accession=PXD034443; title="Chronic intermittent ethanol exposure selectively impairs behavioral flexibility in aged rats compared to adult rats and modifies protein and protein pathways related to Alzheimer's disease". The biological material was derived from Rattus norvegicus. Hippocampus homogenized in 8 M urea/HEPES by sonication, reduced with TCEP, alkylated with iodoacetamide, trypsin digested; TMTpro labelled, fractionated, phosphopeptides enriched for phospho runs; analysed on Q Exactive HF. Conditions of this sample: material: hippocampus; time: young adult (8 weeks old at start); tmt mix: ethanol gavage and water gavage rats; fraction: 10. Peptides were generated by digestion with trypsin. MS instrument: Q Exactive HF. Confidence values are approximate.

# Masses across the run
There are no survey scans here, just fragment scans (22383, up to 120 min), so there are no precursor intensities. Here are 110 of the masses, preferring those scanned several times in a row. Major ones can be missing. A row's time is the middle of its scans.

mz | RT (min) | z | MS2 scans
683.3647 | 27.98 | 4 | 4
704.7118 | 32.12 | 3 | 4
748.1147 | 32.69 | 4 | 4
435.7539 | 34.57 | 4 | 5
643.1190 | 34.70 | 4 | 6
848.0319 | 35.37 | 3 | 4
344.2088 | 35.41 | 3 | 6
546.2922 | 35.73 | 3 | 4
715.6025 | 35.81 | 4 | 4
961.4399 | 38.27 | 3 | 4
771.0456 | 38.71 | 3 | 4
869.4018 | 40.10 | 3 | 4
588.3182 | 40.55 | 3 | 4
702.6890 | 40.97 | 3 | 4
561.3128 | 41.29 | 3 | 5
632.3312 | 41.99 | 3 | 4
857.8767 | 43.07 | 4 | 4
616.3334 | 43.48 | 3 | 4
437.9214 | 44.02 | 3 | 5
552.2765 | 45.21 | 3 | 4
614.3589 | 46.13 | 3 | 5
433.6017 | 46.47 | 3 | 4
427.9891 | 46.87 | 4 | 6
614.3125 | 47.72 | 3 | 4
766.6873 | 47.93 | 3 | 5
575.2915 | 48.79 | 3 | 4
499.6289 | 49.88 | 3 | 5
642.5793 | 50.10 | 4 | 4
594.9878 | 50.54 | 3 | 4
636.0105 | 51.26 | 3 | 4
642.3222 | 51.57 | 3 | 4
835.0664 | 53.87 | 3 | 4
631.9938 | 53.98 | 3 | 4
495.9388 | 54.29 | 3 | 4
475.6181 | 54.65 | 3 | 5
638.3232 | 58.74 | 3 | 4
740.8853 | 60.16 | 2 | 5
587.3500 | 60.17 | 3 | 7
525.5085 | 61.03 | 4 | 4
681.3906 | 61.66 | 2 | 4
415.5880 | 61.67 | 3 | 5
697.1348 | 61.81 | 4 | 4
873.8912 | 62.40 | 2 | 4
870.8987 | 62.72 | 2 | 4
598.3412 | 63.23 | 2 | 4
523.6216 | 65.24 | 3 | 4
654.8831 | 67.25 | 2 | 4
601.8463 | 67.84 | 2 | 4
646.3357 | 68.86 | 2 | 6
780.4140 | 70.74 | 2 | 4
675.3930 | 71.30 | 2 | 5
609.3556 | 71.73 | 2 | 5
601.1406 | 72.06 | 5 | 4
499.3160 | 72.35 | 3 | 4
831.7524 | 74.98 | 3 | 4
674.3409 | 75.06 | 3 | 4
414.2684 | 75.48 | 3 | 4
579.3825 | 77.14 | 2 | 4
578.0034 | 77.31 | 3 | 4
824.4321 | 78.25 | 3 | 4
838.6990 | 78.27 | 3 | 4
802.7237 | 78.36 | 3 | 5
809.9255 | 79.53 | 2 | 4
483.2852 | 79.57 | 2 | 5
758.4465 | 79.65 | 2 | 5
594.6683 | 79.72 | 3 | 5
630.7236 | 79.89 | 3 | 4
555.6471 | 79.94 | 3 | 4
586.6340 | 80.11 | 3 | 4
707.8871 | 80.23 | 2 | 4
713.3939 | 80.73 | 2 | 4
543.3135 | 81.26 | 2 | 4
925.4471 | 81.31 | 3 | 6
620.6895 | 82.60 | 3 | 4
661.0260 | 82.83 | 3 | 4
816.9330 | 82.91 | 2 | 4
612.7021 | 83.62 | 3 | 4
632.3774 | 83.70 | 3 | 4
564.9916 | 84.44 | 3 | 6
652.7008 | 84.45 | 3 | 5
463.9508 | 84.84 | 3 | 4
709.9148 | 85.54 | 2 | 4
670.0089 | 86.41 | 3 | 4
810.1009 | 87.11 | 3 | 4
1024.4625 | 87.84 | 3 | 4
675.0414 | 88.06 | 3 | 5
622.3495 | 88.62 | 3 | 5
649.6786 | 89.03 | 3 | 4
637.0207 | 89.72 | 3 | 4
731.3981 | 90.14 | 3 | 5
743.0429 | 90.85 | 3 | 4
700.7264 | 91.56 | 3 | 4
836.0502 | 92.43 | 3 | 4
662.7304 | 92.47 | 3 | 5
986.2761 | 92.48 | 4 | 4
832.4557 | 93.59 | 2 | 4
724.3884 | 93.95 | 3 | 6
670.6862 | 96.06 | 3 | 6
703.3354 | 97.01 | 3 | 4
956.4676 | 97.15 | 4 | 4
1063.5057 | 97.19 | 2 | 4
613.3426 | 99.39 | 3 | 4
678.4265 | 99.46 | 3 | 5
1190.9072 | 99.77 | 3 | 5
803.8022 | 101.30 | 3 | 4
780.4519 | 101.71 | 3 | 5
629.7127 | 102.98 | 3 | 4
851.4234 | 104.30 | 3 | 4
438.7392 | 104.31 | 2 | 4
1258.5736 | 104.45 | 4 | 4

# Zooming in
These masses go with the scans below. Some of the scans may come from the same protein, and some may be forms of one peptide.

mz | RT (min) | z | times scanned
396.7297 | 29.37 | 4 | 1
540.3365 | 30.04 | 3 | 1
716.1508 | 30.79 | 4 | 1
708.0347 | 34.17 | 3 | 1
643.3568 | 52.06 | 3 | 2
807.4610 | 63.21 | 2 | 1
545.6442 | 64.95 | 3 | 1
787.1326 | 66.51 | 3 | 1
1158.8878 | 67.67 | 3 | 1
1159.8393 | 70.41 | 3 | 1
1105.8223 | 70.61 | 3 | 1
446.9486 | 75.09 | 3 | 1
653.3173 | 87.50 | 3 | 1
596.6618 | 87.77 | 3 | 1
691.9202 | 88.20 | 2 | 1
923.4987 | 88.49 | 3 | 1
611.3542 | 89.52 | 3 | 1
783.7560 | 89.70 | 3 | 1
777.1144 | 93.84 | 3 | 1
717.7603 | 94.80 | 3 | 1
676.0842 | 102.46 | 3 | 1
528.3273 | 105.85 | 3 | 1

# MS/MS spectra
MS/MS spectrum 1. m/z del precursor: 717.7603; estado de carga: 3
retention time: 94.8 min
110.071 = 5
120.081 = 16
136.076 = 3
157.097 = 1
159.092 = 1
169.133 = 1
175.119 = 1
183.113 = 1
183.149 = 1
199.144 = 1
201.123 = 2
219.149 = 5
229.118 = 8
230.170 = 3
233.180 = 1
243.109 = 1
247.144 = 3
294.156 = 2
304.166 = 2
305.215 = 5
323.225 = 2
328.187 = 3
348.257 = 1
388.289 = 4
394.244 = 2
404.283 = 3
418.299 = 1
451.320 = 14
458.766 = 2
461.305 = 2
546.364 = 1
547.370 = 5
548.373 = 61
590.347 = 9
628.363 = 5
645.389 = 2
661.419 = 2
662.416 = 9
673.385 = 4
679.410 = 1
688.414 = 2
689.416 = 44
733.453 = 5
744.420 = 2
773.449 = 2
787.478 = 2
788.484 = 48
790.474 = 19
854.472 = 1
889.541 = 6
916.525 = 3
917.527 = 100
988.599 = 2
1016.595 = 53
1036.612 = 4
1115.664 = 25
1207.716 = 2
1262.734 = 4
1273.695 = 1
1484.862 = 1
Peptide matches:
  [TMTpro]-VGEVVEVVFVGANPK[TMTpro] (confidence 0.99)
Annotated peaks: 120.081 Imm-F, 157.097 internal VG, 199.144 internal VV, 201.123 internal EV-CO, 219.149 internal VF-CO, 229.118 internal EV, 243.109 internal GAN, 247.144 internal VF, 304.166 internal FVG, 305.215 intact tag, 328.187 internal EVV, 404.283 b(1), 451.320 y(1), 461.305 b(2), 548.373 y(2), 590.347 b(3), 645.389 y(3)-NH3, 661.419 a(4), 662.416 y(3), 689.416 b(4), 733.453 y(4), 773.449 y(5)-NH3, 788.484 b(5), 790.474 y(5), 889.541 y(6), 917.527 b(6), 988.599 a(7), 1016.595 b(7), 1036.612 y(7), 1115.664 b(8), 1262.734 b(9)

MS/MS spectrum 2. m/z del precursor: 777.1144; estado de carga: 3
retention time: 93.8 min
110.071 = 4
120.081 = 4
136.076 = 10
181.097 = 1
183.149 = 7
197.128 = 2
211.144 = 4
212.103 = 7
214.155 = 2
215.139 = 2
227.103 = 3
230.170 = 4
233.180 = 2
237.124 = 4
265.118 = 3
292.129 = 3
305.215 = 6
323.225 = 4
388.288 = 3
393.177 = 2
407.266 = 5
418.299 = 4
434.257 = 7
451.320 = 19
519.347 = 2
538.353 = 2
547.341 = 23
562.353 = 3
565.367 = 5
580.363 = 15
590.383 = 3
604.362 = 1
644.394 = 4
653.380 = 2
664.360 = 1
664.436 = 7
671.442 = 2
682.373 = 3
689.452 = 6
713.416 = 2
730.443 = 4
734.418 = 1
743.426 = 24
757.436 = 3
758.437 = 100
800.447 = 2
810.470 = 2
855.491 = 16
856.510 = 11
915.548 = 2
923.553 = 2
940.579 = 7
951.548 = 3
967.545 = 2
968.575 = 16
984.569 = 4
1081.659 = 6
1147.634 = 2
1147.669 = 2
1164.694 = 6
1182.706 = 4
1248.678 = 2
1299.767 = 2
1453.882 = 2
Peptide matches:
  [TMTpro]-ELPNPLLTYQLYEK[TMTpro] (confidence 0.99)
Annotated peaks: 136.076 Imm-Y, 183.149 internal LP-CO, 197.128 internal LT-H2O, 211.144 internal LP, 212.103 internal PN, 215.139 internal LT, 237.124 internal TY-CO, 265.118 internal TY, 292.129 internal YQ, 305.215 intact tag, 393.177 internal TYQ, 434.257 b(1), 451.320 y(1), 519.347 a(2), 547.341 b(2), 562.353 y(2)-H2O, 580.363 y(2), 644.394 b(3), 730.443 a(4), 743.426 y(3), 758.437 b(4), 855.491 b(5), 856.510 y(4), 940.579 a(6), 951.548 b(6)-NH3, 967.545 y(5)-NH3, 968.575 b(6), 984.569 y(5), 1081.659 b(7), 1147.634 y(6), 1164.694 b(8)-H2O, 1182.706 b(8), 1248.678 y(7)

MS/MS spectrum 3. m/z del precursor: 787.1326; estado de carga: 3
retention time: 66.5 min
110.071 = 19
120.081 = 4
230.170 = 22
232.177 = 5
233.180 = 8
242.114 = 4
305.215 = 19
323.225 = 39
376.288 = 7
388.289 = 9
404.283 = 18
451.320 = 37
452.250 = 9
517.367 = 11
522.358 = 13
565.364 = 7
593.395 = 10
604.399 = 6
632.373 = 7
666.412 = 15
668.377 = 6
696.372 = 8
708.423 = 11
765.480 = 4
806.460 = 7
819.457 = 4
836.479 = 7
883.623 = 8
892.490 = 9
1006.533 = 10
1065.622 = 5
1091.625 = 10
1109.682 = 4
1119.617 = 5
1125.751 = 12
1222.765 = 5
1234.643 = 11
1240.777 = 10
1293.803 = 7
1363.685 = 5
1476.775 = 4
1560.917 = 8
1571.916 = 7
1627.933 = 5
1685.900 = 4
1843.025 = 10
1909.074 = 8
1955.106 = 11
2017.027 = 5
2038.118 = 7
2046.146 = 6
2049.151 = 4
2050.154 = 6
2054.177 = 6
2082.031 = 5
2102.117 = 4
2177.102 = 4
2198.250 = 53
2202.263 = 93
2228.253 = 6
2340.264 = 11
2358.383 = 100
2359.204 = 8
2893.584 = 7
Peptide matches:
  [TMTpro]-VLSQC[Carbamidomethyl]NIDELK[TMTpro]K[TMTpro] (confidence 0.99)
Annotated peaks: 305.215 intact tag, 376.288 a(1), 404.283 b(1), 451.320 y(1), 517.367 b(2), 604.399 b(3), 883.623 y(2), 892.490 b(5), 1006.533 b(6), 1091.625 a(7), 1119.617 b(7), 1125.751 y(4), 1222.765 y(5)-H2O, 1234.643 b(8), 1240.777 y(5), 1363.685 b(9), 1476.775 b(10), 1627.933 y(8), 1843.025 y(10), 1909.074 b(11)

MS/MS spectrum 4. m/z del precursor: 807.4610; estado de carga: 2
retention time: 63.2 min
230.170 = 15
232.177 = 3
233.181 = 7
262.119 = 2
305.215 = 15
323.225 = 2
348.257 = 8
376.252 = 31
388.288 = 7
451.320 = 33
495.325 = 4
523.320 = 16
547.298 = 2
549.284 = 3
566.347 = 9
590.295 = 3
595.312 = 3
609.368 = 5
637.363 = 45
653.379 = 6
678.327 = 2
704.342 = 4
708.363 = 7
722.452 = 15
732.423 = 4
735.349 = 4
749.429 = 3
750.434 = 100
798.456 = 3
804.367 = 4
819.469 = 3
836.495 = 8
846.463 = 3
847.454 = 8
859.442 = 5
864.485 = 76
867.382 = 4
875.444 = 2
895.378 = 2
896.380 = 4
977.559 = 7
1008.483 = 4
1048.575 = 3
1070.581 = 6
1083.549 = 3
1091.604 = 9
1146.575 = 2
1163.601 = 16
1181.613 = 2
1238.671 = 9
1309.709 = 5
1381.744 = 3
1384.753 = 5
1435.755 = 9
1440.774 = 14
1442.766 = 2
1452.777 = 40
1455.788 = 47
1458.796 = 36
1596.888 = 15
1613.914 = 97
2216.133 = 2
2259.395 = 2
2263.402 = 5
Peptide matches:
  [TMTpro]-AFNINPSDK[TMTpro] (confidence 0.99)
Annotated peaks: 262.119 internal FN, 305.215 intact tag, 348.257 a(1), 376.252 b(1), 451.320 y(1), 495.325 a(2), 523.320 b(2), 566.347 y(2), 609.368 a(3), 637.363 b(3), 653.379 y(3), 732.423 y(4)-H2O, 798.456 parent-H2O^2, 836.495 a(5), 864.485 b(5), 977.559 y(6), 1048.575 b(7), 1091.604 y(7), 1146.575 b(8)-NH3, 1163.601 b(8), 1238.671 y(8), 1613.914 parent

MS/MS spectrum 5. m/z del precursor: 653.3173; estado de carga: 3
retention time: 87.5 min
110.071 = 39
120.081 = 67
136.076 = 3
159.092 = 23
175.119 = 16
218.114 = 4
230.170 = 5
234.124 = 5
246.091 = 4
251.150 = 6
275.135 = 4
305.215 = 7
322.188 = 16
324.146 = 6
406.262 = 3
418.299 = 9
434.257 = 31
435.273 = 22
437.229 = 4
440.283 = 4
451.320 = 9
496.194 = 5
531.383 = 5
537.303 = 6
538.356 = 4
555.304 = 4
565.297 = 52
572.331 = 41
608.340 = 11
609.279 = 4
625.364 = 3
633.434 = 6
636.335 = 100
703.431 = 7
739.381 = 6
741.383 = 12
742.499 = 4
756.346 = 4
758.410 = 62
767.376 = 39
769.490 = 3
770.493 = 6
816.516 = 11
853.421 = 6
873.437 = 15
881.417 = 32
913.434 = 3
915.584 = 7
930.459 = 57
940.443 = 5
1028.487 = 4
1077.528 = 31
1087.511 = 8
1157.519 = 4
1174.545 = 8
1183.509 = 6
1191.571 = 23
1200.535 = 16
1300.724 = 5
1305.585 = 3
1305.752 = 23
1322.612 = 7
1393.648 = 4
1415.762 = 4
Peptide matches:
  [TMTpro]-EMAMNFGDWHLFR (confidence 0.99)
Annotated peaks: 110.071 Imm-H, 120.081 Imm-F, 159.092 Imm-W, 175.119 y(1), 246.091 internal MN, 251.150 internal HL, 305.215 intact tag, 322.188 y(2), 324.146 internal WH, 406.262 a(1), 434.257 b(1), 435.273 y(3), 437.229 internal WHL, 496.194 internal GDWH, 537.303 a(2), 555.304 y(4)-NH3, 565.297 b(2), 572.331 y(4), 608.340 a(3), 636.335 b(3), 739.381 a(4), 741.383 y(5)-NH3, 758.410 y(5), 767.376 b(4), 853.421 a(5), 873.437 y(6), 881.417 b(5), 913.434 y(7)-NH3, 930.459 y(7), 1028.487 b(6), 1077.528 y(8), 1174.545 y(9)-NH3, 1183.509 b(8)-NH3, 1191.571 y(9), 1200.535 b(8), 1305.585 y(10)-NH3, 1322.612 y(10), 1393.648 y(11)

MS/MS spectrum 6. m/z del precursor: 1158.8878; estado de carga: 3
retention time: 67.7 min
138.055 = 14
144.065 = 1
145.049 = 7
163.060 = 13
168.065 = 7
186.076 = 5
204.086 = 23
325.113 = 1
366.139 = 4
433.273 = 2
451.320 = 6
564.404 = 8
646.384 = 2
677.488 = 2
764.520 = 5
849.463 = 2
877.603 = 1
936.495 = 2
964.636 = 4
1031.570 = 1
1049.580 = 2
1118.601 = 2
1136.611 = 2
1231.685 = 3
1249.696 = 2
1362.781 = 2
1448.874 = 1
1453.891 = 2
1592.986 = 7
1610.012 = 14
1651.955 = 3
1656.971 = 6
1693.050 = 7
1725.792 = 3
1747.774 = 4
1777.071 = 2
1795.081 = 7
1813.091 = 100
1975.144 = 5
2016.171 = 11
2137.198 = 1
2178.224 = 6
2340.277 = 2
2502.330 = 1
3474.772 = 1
Peptide matches:
  [TMTpro]-QN[Glycan:HexNAc2Hex9]VSLSILK[TMTpro] (confidence 0.90)
Annotated peaks: 138.055 HexNAc fragment, 144.065 HexNAc fragment, 168.065 HexNAc-2H2O, 186.076 HexNAc-H2O, 204.086 HexNAc, 366.139 HexHexNAc, 433.273 b(1), 451.320 y(1), 564.404 y(2), 646.384 b(3), 677.488 y(3), 764.520 y(4), 877.603 y(5), 964.636 y(6), 1610.012 Y0, 1813.091 Y1, 2016.171 Y2, 2178.224 Y3, 2340.277 Y4, 2502.330 Y5

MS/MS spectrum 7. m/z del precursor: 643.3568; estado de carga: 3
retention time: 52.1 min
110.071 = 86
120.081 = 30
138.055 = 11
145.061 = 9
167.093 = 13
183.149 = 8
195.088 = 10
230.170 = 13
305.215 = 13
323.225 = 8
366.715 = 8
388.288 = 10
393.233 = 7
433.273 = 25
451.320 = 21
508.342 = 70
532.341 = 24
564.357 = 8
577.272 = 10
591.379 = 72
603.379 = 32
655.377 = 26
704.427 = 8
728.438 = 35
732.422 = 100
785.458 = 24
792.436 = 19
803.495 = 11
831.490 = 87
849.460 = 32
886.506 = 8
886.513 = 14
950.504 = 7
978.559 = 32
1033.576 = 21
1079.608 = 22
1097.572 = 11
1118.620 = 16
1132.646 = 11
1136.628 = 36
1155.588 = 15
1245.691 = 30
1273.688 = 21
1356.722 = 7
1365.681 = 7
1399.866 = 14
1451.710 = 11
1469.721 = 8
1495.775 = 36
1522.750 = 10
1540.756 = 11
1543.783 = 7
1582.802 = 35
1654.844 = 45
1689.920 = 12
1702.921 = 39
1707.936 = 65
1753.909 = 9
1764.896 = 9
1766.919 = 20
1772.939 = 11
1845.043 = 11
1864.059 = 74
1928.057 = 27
Peptide matches:
  [TMTpro]-QVAEVFTGHM[Oxidation]GK[TMTpro] (confidence 0.99)
Annotated peaks: 110.071 Imm-H, 120.081 Imm-F, 167.093 internal GH-CO, 195.088 internal GH, 305.215 intact tag, 433.273 b(1), 451.320 y(1), 508.342 y(2), 532.341 b(2), 591.379 y(3)-CH4SO, 603.379 b(3), 655.377 y(3), 704.427 a(4), 728.438 y(4)-CH4SO, 732.422 b(4), 785.458 y(5)-CH4SO, 792.436 y(4), 803.495 a(5), 831.490 b(5), 849.460 y(5), 886.506 y(6)-CH4SO, 950.504 y(6), 978.559 b(6), 1033.576 y(7)-CH4SO, 1079.608 b(7), 1097.572 y(7), 1118.620 b(8)-H2O, 1132.646 y(8)-CH4SO, 1136.628 b(8), 1245.691 a(9), 1273.688 b(9), 1356.722 b(10)-CH4SO, 1928.057 parent

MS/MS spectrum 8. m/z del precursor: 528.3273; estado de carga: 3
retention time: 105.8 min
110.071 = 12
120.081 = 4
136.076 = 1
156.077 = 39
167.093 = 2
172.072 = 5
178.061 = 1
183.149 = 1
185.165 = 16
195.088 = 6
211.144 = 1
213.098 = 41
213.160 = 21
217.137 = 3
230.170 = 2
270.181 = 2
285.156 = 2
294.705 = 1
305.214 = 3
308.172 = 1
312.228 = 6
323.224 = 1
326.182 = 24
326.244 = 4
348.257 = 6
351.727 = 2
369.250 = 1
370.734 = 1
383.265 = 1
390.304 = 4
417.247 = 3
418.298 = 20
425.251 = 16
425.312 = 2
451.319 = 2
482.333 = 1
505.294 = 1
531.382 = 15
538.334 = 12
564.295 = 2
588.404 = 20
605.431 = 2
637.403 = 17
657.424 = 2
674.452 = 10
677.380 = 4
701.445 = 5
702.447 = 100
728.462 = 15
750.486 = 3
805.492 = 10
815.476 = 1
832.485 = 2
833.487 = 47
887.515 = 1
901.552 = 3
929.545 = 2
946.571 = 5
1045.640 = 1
Peptide matches:
  [TMTpro]-LIAAC[Carbamidomethyl]IWK[TMTpro] (confidence 0.60)
Annotated peaks: 305.214 intact tag, 390.304 a(1), 418.298 b(1), 451.319 y(1), 531.382 b(2), 637.403 y(2), 750.486 y(3), 805.492 a(5), 815.476 b(5)-H2O, 833.487 b(5), 946.571 b(6)

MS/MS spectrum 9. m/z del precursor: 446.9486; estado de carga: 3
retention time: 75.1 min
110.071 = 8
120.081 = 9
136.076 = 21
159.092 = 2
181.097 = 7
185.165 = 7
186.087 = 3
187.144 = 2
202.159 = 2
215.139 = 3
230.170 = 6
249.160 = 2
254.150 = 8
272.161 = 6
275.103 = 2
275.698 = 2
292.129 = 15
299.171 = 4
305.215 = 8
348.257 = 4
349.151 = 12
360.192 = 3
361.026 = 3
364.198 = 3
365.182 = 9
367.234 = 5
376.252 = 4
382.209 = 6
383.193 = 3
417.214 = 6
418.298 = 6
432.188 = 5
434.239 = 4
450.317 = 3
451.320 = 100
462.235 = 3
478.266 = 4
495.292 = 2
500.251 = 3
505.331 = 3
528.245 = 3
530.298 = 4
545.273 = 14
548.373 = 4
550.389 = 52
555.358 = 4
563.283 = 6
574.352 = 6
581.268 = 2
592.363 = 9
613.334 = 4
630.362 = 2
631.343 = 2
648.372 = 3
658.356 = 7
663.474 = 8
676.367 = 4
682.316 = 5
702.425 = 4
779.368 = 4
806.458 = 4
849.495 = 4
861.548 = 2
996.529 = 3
Peptide matches:
  YQGLTILVK[TMTpro] (confidence 0.99)
Annotated peaks: 136.076 Imm-Y, 186.087 internal QG, 187.144 internal LT-CO, 215.139 internal LT, 254.150 internal GLT-H2O, 272.161 internal GLT, 275.103 b(2)-NH3, 275.698 y(2)^2, 292.129 b(2), 299.171 internal QGL, 305.215 intact tag, 349.151 b(3), 434.239 a(4), 451.320 y(1), 462.235 b(4), 545.273 b(5)-H2O, 550.389 y(2), 563.283 b(5), 648.372 a(6), 658.356 b(6)-H2O, 663.474 y(3), 676.367 b(6)

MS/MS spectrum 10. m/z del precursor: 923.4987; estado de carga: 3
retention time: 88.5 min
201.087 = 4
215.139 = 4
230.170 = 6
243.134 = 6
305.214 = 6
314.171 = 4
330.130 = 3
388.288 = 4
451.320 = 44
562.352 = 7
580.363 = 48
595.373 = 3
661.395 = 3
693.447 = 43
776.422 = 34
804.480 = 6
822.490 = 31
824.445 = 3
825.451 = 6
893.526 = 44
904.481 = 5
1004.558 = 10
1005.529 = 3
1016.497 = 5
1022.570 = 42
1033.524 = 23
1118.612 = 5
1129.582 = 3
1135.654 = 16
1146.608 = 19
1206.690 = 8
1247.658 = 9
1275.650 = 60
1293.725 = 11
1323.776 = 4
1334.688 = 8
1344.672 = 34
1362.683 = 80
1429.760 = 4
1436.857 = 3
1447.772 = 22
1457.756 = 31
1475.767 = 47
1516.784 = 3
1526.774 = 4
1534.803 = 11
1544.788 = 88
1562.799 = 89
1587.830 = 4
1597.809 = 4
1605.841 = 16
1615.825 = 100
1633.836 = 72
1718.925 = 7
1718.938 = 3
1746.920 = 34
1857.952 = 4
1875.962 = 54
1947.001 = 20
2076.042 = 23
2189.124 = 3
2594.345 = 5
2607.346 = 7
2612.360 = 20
Peptide matches:
  [TMTpro]-RAEDQELESLSAIEAELEK[TMTpro] (confidence 0.99)
Annotated peaks: 201.087 internal AE, 215.139 internal EL-CO, 243.134 internal EL, 305.214 intact tag, 314.171 internal AIE, 330.130 internal EAE, 451.320 y(1), 562.352 y(2)-H2O, 580.363 y(2), 661.395 b(3), 693.447 y(3), 776.422 b(4), 804.480 y(4)-H2O, 822.490 y(4), 893.526 y(5), 904.481 b(5), 1004.558 y(6)-H2O, 1005.529 a(6), 1016.497 b(6)-NH3, 1022.570 y(6), 1033.524 b(6), 1118.612 a(7), 1129.582 b(7)-NH3, 1135.654 y(7), 1146.608 b(7), 1206.690 y(8), 1247.658 a(8), 1275.650 b(8), 1293.725 y(9), 1334.688 a(9), 1344.672 b(9)-H2O, 1362.683 b(9), 1447.772 a(10), 1457.756 b(10)-H2O, 1475.767 b(10), 1534.803 a(11), 1544.788 b(11)-H2O, 1562.799 b(11), 1605.841 y(12)-NH3, 1615.825 b(12)-H2O, 1633.836 b(12), 1718.925 a(13), 1718.938 y(13)-NH3, 1746.920 b(13), 1857.952 b(14)-H2O, 1875.962 b(14), 1947.001 b(15), 2076.042 b(16), 2189.124 b(17)

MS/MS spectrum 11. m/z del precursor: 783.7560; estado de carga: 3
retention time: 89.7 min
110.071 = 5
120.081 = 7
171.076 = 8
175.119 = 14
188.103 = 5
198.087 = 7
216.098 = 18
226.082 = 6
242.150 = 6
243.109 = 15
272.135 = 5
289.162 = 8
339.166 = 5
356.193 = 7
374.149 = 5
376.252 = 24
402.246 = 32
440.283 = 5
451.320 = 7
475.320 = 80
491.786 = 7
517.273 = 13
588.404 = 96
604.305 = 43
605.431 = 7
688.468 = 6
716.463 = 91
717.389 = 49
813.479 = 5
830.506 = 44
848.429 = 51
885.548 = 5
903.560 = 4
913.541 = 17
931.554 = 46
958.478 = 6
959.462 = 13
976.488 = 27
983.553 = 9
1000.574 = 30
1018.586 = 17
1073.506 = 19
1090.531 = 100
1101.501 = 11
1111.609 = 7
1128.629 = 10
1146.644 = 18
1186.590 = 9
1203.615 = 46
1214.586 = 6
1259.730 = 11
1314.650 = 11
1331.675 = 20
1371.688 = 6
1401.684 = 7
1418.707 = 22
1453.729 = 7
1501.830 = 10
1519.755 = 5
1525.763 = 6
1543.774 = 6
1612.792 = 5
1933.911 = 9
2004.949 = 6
Peptide matches:
  [TMTpro]-AVLQNTSQINQMLSDLNR (confidence 0.99)
Annotated peaks: 175.119 y(1), 188.103 internal NT-CO, 198.087 internal NT-H2O, 216.098 internal NT, 242.150 internal LQ, 243.109 internal QN, 272.135 y(2)-NH3, 289.162 y(2), 356.193 internal LQN, 374.149 internal NQM, 376.252 b(1), 402.246 y(3), 475.320 b(2), 517.273 y(4), 588.404 b(3), 604.305 y(5), 688.468 a(4), 716.463 b(4), 717.389 y(6), 813.479 b(5)-NH3, 830.506 b(5), 848.429 y(7), 903.560 a(6), 913.541 b(6)-H2O, 931.554 b(6), 958.478 y(8)-H2O, 959.462 y(8)-NH3, 976.488 y(8), 1000.574 b(7)-H2O, 1018.586 b(7), 1073.506 y(9)-NH3, 1090.531 y(9), 1128.629 b(8)-H2O, 1146.644 b(8), 1186.590 y(10)-NH3, 1203.615 y(10), 1259.730 b(9), 1314.650 y(11)-NH3, 1331.675 y(11), 1401.684 y(12)-NH3, 1418.707 y(12), 1501.830 b(11), 1519.755 y(13)

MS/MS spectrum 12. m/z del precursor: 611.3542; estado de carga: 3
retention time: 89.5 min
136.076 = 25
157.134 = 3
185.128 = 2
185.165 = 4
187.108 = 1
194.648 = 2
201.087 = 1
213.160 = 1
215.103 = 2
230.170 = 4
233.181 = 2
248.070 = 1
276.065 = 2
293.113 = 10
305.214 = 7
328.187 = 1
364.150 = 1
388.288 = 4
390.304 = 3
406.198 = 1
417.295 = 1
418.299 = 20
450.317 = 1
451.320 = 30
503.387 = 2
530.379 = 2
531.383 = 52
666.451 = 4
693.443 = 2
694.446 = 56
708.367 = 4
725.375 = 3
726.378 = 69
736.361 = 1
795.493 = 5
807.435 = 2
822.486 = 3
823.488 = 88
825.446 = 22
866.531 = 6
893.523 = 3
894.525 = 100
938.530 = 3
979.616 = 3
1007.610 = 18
Peptide matches:
  [TMTpro]-LLYEALVDC[Carbamidomethyl]K[TMTpro] (confidence 0.99)
Annotated peaks: 136.076 Imm-Y, 157.134 internal AL-CO, 185.128 internal AL, 185.165 internal LV-CO, 187.108 internal VD-CO, 201.087 internal EA, 213.160 internal LV, 215.103 internal VD, 248.070 internal DC[Carbamidomethyl]-CO, 276.065 internal DC[Carbamidomethyl], 293.113 internal YE, 305.214 intact tag, 328.187 internal LVD, 364.150 internal YEA, 390.304 a(1), 406.198 internal LYE, 418.299 b(1), 451.320 y(1), 503.387 a(2), 531.383 b(2), 666.451 a(3), 694.446 b(3), 708.367 y(3)-H2O, 726.378 y(3), 795.493 a(4), 807.435 y(4)-H2O, 823.488 b(4), 825.446 y(4), 866.531 a(5), 894.525 b(5), 938.530 y(5), 979.616 a(6), 1007.610 b(6)

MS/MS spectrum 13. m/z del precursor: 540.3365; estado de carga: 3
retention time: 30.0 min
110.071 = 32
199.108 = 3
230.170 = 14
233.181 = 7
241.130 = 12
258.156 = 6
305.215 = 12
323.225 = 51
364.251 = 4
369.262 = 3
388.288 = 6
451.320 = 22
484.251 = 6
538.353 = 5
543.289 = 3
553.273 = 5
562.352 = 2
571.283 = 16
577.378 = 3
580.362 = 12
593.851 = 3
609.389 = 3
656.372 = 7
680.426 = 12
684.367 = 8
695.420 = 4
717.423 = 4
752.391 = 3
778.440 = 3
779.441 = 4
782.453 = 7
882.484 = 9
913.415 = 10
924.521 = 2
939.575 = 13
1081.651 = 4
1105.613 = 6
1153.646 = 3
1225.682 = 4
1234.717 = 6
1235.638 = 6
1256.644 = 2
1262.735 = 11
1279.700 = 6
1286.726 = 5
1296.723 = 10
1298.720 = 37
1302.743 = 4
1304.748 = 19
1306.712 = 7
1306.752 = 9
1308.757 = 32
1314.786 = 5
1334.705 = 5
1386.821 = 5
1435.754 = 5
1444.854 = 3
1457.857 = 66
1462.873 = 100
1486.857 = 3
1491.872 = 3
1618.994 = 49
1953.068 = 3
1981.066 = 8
Peptide matches:
  [TMTpro]-K[TMTpro]SDAASK[TMTpro] (confidence 0.90)
Annotated peaks: 305.215 intact tag, 369.262 b(1)^2, 451.320 y(1), 538.353 y(2), 609.389 y(3), 680.426 y(4), 882.484 y(6), 939.575 b(3), 1081.651 b(5), 1618.994 parent

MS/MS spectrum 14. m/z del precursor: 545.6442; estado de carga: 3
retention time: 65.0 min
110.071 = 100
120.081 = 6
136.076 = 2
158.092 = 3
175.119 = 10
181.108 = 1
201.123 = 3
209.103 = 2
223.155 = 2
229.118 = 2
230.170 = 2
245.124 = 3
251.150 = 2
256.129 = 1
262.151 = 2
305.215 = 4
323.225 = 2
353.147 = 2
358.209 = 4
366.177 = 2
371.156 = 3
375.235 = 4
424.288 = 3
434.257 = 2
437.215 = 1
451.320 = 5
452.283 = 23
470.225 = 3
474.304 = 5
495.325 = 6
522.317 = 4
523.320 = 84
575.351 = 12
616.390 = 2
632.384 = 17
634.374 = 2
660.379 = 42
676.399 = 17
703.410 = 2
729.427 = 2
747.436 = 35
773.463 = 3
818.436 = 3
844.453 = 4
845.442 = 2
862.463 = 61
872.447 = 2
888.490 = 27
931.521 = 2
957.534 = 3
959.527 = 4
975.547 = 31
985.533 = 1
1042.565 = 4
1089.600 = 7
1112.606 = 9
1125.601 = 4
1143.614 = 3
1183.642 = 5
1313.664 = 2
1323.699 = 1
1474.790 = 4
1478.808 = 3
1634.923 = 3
Peptide matches:
  [TMTpro]-FAHLDATTVLSR (confidence 0.99)
Annotated peaks: 110.071 Imm-H, 120.081 Imm-F, 158.092 y(1)-NH3, 175.119 y(1), 181.108 internal AH-CO, 201.123 internal TV, 209.103 internal AH, 223.155 internal HL-CO, 229.118 internal LD, 245.124 y(2)-NH3, 251.150 internal HL, 262.151 y(2), 305.215 intact tag, 358.209 y(3)-NH3, 366.177 internal HLD, 375.235 y(3), 424.288 a(1), 437.215 internal AHLD, 452.283 b(1), 474.304 y(4), 495.325 a(2), 523.320 b(2), 575.351 y(5), 632.384 a(3), 660.379 b(3), 676.399 y(6), 729.427 y(7)-H2O, 747.436 y(7), 773.463 b(4), 844.453 y(8)-H2O, 845.442 y(8)-NH3, 862.463 y(8), 888.490 b(5), 957.534 y(9)-H2O, 959.527 b(6), 975.547 y(9), 1042.565 b(7)-H2O, 1112.606 y(10), 1143.614 b(8)-H2O, 1183.642 y(11), 1634.923 parent

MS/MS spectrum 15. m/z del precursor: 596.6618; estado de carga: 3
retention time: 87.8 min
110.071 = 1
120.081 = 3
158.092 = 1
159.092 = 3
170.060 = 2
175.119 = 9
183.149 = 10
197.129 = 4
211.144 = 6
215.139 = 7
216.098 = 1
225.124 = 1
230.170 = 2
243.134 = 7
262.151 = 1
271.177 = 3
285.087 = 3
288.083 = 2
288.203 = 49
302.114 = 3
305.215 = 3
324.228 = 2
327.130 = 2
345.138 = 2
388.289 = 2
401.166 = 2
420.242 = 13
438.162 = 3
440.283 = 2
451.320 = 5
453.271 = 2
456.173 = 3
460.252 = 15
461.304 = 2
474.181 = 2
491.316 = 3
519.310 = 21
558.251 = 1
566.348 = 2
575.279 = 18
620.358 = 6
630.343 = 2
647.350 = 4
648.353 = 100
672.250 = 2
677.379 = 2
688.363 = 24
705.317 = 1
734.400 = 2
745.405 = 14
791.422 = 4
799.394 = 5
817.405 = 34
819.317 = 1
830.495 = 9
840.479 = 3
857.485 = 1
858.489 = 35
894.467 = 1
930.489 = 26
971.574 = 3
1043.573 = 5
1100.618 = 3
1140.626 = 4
Peptide matches:
  [TMTpro]-DVEPLLEIDGDIR (confidence 0.99)
Annotated peaks: 158.092 y(1)-NH3, 175.119 y(1), 183.149 internal PL-CO, 211.144 internal PL, 215.139 internal LE-CO, 225.124 internal LE-H2O, 243.134 internal LE, 271.177 y(2)-NH3, 288.083 internal DGD, 288.203 y(2), 305.215 intact tag, 324.228 internal PLL, 401.166 internal IDGD, 420.242 b(1), 453.271 internal EPLL, 460.252 y(4), 491.316 a(2), 519.310 b(2), 558.251 y(5)-NH3, 575.279 y(5), 620.358 a(3), 630.343 b(3)-H2O, 648.353 b(3), 688.363 y(6), 745.405 b(4), 799.394 y(7)-H2O, 817.405 y(7), 830.495 a(5), 840.479 b(5)-H2O, 858.489 b(5), 930.489 y(8), 971.574 b(6), 1043.573 y(9), 1100.618 b(7), 1140.626 y(10)

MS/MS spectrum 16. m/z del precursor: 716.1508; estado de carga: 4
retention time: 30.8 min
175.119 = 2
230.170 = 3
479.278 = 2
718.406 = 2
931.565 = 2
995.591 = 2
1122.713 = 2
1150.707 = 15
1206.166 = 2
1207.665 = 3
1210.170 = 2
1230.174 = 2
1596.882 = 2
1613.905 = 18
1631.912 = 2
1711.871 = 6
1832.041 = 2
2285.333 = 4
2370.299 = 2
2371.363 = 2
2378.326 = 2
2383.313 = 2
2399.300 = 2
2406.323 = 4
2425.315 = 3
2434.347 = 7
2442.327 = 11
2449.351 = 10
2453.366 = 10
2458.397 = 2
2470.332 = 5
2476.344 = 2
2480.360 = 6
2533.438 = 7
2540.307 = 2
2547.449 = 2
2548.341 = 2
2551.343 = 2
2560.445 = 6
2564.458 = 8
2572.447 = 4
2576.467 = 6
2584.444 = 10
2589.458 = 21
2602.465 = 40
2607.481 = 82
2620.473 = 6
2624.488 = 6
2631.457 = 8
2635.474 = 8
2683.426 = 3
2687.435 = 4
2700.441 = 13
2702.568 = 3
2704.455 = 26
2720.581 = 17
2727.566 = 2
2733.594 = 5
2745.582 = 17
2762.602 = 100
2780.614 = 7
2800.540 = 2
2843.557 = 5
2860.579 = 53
Peptide matches:
  [TMTpro]-SSPAAK[TMTpro]PGSTPSRPSS[Phospho]AK[TMTpro]R (confidence 0.30)
  [TMTpro]-SSPAAK[TMTpro]PGSTPSRPS[Phospho]SAK[TMTpro]R (confidence 0.25)
  [TMTpro]-SSPAAK[TMTpro]PGST[Phospho]PSRPSSAK[TMTpro]R (confidence 0.10)
  [TMTpro]-SSPAAK[TMTpro]PGSTPS[Phospho]RPSSAK[TMTpro]R (confidence 0.10)
Annotated peaks (top candidate): 175.119 y(1), 479.278 b(2), 718.406 b(5), 931.565 y(6)-H3PO4, 1122.713 a(6), 1150.707 b(6), 1613.905 y(13)-H3PO4, 1711.871 y(13), 2285.333 y(17)-H3PO4, 2383.313 y(17), 2470.332 y(18)

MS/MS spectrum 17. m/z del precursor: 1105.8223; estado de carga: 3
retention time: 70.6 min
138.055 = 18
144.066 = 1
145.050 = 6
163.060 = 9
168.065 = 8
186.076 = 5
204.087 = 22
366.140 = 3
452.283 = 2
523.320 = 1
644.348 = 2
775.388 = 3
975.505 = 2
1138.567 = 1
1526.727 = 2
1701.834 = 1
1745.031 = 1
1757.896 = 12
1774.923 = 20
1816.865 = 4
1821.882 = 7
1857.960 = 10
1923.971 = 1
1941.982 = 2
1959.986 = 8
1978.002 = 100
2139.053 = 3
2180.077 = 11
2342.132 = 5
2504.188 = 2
Peptide matches:
  [TMTpro]-FAN[Glycan:HexNAc2Hex7]YSIMNLQNR (confidence 0.90)
Annotated peaks: 138.055 HexNAc fragment, 144.066 HexNAc fragment, 168.065 HexNAc-2H2O, 186.076 HexNAc-H2O, 204.087 HexNAc, 366.140 HexHexNAc, 452.283 b(1), 523.320 b(2), 644.348 y(5), 775.388 y(6), 975.505 y(8), 1138.567 y(9), 1774.923 Y0, 1978.002 Y1

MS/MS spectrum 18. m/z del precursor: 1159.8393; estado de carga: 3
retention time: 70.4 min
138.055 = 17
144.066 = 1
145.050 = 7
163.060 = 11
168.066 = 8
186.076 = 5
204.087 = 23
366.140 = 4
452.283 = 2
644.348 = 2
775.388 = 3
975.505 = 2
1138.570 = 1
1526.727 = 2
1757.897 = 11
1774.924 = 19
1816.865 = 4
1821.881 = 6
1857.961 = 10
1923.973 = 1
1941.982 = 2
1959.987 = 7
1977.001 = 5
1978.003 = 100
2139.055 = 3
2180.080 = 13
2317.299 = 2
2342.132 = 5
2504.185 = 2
Peptide matches:
  [TMTpro]-FAN[Glycan:HexNAc2Hex8]YSIMNLQNR (confidence 0.90)
Annotated peaks: 138.055 HexNAc fragment, 144.066 HexNAc fragment, 168.066 HexNAc-2H2O, 186.076 HexNAc-H2O, 204.087 HexNAc, 366.140 HexHexNAc, 452.283 b(1), 644.348 y(5), 775.388 y(6), 975.505 y(8), 1138.570 y(9), 1774.924 Y0, 1978.003 Y1

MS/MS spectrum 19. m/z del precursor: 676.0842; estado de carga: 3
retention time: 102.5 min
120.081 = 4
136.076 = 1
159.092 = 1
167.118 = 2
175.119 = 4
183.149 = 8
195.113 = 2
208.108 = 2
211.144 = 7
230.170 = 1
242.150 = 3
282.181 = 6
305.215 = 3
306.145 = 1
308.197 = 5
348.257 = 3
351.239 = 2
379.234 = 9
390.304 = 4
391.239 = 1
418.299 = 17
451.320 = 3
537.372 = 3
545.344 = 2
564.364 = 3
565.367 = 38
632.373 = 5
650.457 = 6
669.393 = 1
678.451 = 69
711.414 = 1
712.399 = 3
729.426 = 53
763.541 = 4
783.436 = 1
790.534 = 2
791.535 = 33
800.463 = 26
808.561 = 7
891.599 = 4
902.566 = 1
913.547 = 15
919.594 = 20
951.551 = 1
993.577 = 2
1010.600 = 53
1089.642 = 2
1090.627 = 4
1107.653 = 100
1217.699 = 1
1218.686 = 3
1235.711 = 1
Peptide matches:
  [TMTpro]-LFLLQPPLAPSGLSLR (confidence 0.99)
Annotated peaks: 120.081 Imm-F, 167.118 internal PP-CO, 175.119 y(1), 183.149 internal PL-CO, 195.113 internal PP, 211.144 internal PL, 242.150 internal LQ, 282.181 internal PLA, 305.215 intact tag, 308.197 internal PPL, 379.234 internal PPLA, 390.304 a(1), 418.299 b(1), 537.372 a(2), 545.344 y(5), 565.367 b(2), 632.373 y(6), 650.457 a(3), 678.451 b(3), 711.414 y(7)-H2O, 712.399 y(7)-NH3, 729.426 y(7), 763.541 a(4), 783.436 y(8)-NH3, 791.535 b(4), 800.463 y(8), 891.599 a(5), 902.566 b(5)-NH3, 913.547 y(9), 919.594 b(5), 993.577 y(10)-NH3, 1010.600 y(10), 1089.642 y(11)-H2O, 1090.627 y(11)-NH3, 1107.653 y(11), 1217.699 y(12)-H2O, 1218.686 y(12)-NH3, 1235.711 y(12)

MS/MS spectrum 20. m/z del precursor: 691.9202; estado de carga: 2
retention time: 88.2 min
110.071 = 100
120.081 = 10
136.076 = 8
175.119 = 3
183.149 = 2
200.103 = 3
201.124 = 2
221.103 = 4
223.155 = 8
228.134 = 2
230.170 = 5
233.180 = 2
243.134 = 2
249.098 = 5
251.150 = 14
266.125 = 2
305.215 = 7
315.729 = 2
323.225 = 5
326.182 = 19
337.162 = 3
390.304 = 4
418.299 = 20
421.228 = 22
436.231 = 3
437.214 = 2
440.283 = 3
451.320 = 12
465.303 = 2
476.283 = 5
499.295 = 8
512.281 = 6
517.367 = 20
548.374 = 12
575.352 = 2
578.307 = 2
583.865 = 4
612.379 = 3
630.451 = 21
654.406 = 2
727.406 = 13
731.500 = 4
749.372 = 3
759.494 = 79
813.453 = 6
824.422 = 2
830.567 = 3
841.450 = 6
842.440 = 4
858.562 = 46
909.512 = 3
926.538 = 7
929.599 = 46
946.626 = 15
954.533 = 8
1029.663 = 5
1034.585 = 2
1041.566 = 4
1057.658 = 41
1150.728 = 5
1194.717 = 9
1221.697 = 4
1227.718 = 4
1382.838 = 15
Peptide matches:
  [TMTpro]-LVLEVAQHLG (confidence 0.99)
Annotated peaks: 110.071 Imm-H, 200.103 internal AQ, 223.155 internal HL-CO, 243.134 internal LE, 251.150 internal HL, 266.125 internal QH, 305.215 intact tag, 326.182 y(3), 337.162 internal AQH, 390.304 a(1), 418.299 b(1), 436.231 y(4)-H2O, 437.214 y(4)-NH3, 517.367 b(2), 630.451 b(3), 654.406 b(9)^2, 731.500 a(4), 759.494 b(4), 830.567 a(5), 858.562 b(5), 929.599 b(6), 1029.663 a(7), 1057.658 b(7), 1194.717 b(8), 1382.838 parent

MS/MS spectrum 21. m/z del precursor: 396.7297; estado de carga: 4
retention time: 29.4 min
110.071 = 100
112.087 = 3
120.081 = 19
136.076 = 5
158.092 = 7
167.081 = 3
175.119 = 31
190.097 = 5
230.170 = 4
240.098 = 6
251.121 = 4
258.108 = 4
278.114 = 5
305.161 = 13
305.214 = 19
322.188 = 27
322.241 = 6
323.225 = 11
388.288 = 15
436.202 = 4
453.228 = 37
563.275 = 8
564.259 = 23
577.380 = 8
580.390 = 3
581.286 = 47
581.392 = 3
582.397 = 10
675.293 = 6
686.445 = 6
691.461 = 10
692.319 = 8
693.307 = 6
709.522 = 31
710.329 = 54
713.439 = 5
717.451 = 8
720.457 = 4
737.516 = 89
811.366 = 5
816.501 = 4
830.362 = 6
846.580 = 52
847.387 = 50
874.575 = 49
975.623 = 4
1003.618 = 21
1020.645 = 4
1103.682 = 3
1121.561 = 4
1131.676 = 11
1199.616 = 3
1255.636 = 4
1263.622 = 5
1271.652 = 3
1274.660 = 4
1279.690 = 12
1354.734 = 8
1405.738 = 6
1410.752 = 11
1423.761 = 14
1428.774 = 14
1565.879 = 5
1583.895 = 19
Peptide matches:
  [TMTpro]-K[TMTpro]HEQMFR (confidence 0.99)
Annotated peaks: 110.071 Imm-H, 112.087 Imm-R-NH3, 120.081 Imm-F, 158.092 y(1)-NH3, 175.119 y(1), 240.098 internal EQ-H2O, 258.108 internal EQ, 305.161 y(2)-NH3, 305.214 intact tag, 322.188 y(2), 436.202 y(3)-NH3, 453.228 y(3), 563.275 y(4)-H2O, 564.259 y(4)-NH3, 581.286 y(4), 692.319 y(5)-H2O, 693.307 y(5)-NH3, 709.522 a(1), 710.329 y(5), 737.516 b(1), 830.362 y(6)-NH3, 846.580 a(2), 847.387 y(6), 874.575 b(2), 975.623 a(3), 1003.618 b(3), 1103.682 a(4), 1131.676 b(4), 1583.895 parent

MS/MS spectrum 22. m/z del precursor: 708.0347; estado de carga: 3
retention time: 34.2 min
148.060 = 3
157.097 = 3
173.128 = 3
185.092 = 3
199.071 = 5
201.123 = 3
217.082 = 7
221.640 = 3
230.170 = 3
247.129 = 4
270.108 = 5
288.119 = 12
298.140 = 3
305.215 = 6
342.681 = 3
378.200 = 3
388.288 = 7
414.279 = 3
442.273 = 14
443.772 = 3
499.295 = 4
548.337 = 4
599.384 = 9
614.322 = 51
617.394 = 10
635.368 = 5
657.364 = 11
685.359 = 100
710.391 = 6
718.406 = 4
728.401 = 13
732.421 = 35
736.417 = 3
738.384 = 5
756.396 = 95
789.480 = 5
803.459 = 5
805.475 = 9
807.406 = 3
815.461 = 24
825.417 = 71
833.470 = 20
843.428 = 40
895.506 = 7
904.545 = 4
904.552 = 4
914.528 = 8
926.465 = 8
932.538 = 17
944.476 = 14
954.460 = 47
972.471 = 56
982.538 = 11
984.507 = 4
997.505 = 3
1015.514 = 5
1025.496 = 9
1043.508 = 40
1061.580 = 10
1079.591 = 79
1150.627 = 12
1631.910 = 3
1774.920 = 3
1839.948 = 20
Peptide matches:
  [TMTpro]-HGDAASEAPSK[TMTpro]DTVE (confidence 0.99)
Annotated peaks: 148.060 y(1), 157.097 internal PS-CO, 173.128 internal TV-CO, 185.092 internal PS, 199.071 internal SE-H2O, 201.123 internal TV, 217.082 internal SE, 221.640 b(1)^2, 247.129 y(2), 270.108 internal ASE-H2O, 288.119 internal ASE, 298.140 internal EAP, 305.215 intact tag, 414.279 a(1), 442.273 b(1), 499.295 b(2), 548.337 internal K[TMTpro]D, 599.384 internal PSK[TMTpro]-H2O, 614.322 b(3), 617.394 internal PSK[TMTpro], 635.368 internal SK[TMTpro]D, 657.364 a(4), 685.359 b(4), 728.401 a(5), 732.421 internal PSK[TMTpro]D, 736.417 internal SK[TMTpro]DT, 738.384 b(5)-H2O, 756.396 b(5), 825.417 b(6)-H2O, 833.470 internal PSK[TMTpro]DT, 843.428 b(6), 895.506 y(5), 932.538 internal PSK[TMTpro]DTV, 944.476 a(7), 954.460 b(7)-H2O, 972.471 b(7), 982.538 y(6), 1015.514 a(8), 1025.496 b(8)-H2O, 1043.508 b(8), 1061.580 y(7)-H2O, 1079.591 y(7), 1150.627 y(8), 1774.920 b(12)

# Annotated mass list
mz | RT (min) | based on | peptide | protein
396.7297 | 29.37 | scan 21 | [TMTpro]-K[TMTpro]HEQMFR | Grin1
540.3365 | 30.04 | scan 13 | [TMTpro]-K[TMTpro]SDAASK[TMTpro] | Eif3m
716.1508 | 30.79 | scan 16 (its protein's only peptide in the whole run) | [TMTpro]-SSPAAK[TMTpro]PGSTPSRPSS[Phospho]AK[TMTpro]R (only a guess) | Mapre2, if the peptide is right (rests on one peptide)
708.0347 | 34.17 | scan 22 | [TMTpro]-HGDAASEAPSK[TMTpro]DTVE | Chga
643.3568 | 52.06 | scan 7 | [TMTpro]-QVAEVFTGHM[Oxidation]GK[TMTpro] | Atp5f1b
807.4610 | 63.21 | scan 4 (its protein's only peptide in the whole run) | [TMTpro]-AFNINPSDK[TMTpro] | Lamp1 (rests on one peptide)
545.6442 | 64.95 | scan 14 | [TMTpro]-FAHLDATTVLSR | Atp5f1b
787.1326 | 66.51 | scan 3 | [TMTpro]-VLSQC[Carbamidomethyl]NIDELK[TMTpro]K[TMTpro] | Kidins220
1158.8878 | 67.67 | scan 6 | [TMTpro]-QN[Glycan:HexNAc2Hex9]VSLSILK[TMTpro] | Grin1
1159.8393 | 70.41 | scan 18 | [TMTpro]-FAN[Glycan:HexNAc2Hex8]YSIMNLQNR | Grin1
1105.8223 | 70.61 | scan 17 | [TMTpro]-FAN[Glycan:HexNAc2Hex7]YSIMNLQNR | Grin1
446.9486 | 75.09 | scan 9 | YQGLTILVK[TMTpro] | Grin1
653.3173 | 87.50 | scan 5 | [TMTpro]-EMAMNFGDWHLFR | Kidins220
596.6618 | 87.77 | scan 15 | [TMTpro]-DVEPLLEIDGDIR | Kidins220
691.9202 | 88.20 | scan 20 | [TMTpro]-LVLEVAQHLG | Atp5f1b
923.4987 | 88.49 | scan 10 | [TMTpro]-RAEDQELESLSAIEAELEK[TMTpro] | Chga
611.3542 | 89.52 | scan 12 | [TMTpro]-LLYEALVDC[Carbamidomethyl]K[TMTpro] | Eif3m
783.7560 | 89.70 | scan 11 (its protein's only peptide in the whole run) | [TMTpro]-AVLQNTSQINQMLSDLNR | Rfx2 (rests on one peptide)
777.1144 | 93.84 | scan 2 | [TMTpro]-ELPNPLLTYQLYEK[TMTpro] | Arhgap32
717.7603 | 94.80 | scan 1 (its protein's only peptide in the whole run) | [TMTpro]-VGEVVEVVFVGANPK[TMTpro] | Asah2 (rests on one peptide)
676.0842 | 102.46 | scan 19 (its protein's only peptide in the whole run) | [TMTpro]-LFLLQPPLAPSGLSLR | Rhbdd2 (rests on one peptide)
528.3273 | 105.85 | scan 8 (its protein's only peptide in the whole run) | [TMTpro]-LIAAC[Carbamidomethyl]IWK[TMTpro] (uncertain) | Inhca, if the peptide is right (rests on one peptide)

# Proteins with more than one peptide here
- Scans 3, 5 and 15: 3 peptides of Kinase D-interacting substrate of 220 kDa (Kidins220, Q9EQG6). These scans cover residues 1014-1026 and 1238-1262 of its 1762 residues.
- Scans 6, 9, 17, 18 and 21: 4 peptides of Glutamate receptor ionotropic, NMDA 1 (Grin1, P35439). These scans cover residues 37-43, 348-359, 535-543 and 770-778 of its 938 residues.
- Scans 7, 14 and 20: 3 peptides of ATP synthase F(1) complex catalytic subunit beta, mitochondrial (Atp5f1b, P10719). These scans cover residues 95-104, 376-387 and 469-480 of its 529 residues.
- Scans 10 and 22: 2 peptides of Chromogranin-A (Chga, P10354). These scans cover residues 132-146 and 437-455 of its 466 residues.
- Scans 12 and 13: 2 peptides of Eukaryotic translation initiation factor 3 subunit M (Eif3m, A6HNV6). These scans cover residues 167-183 of its 374 residues.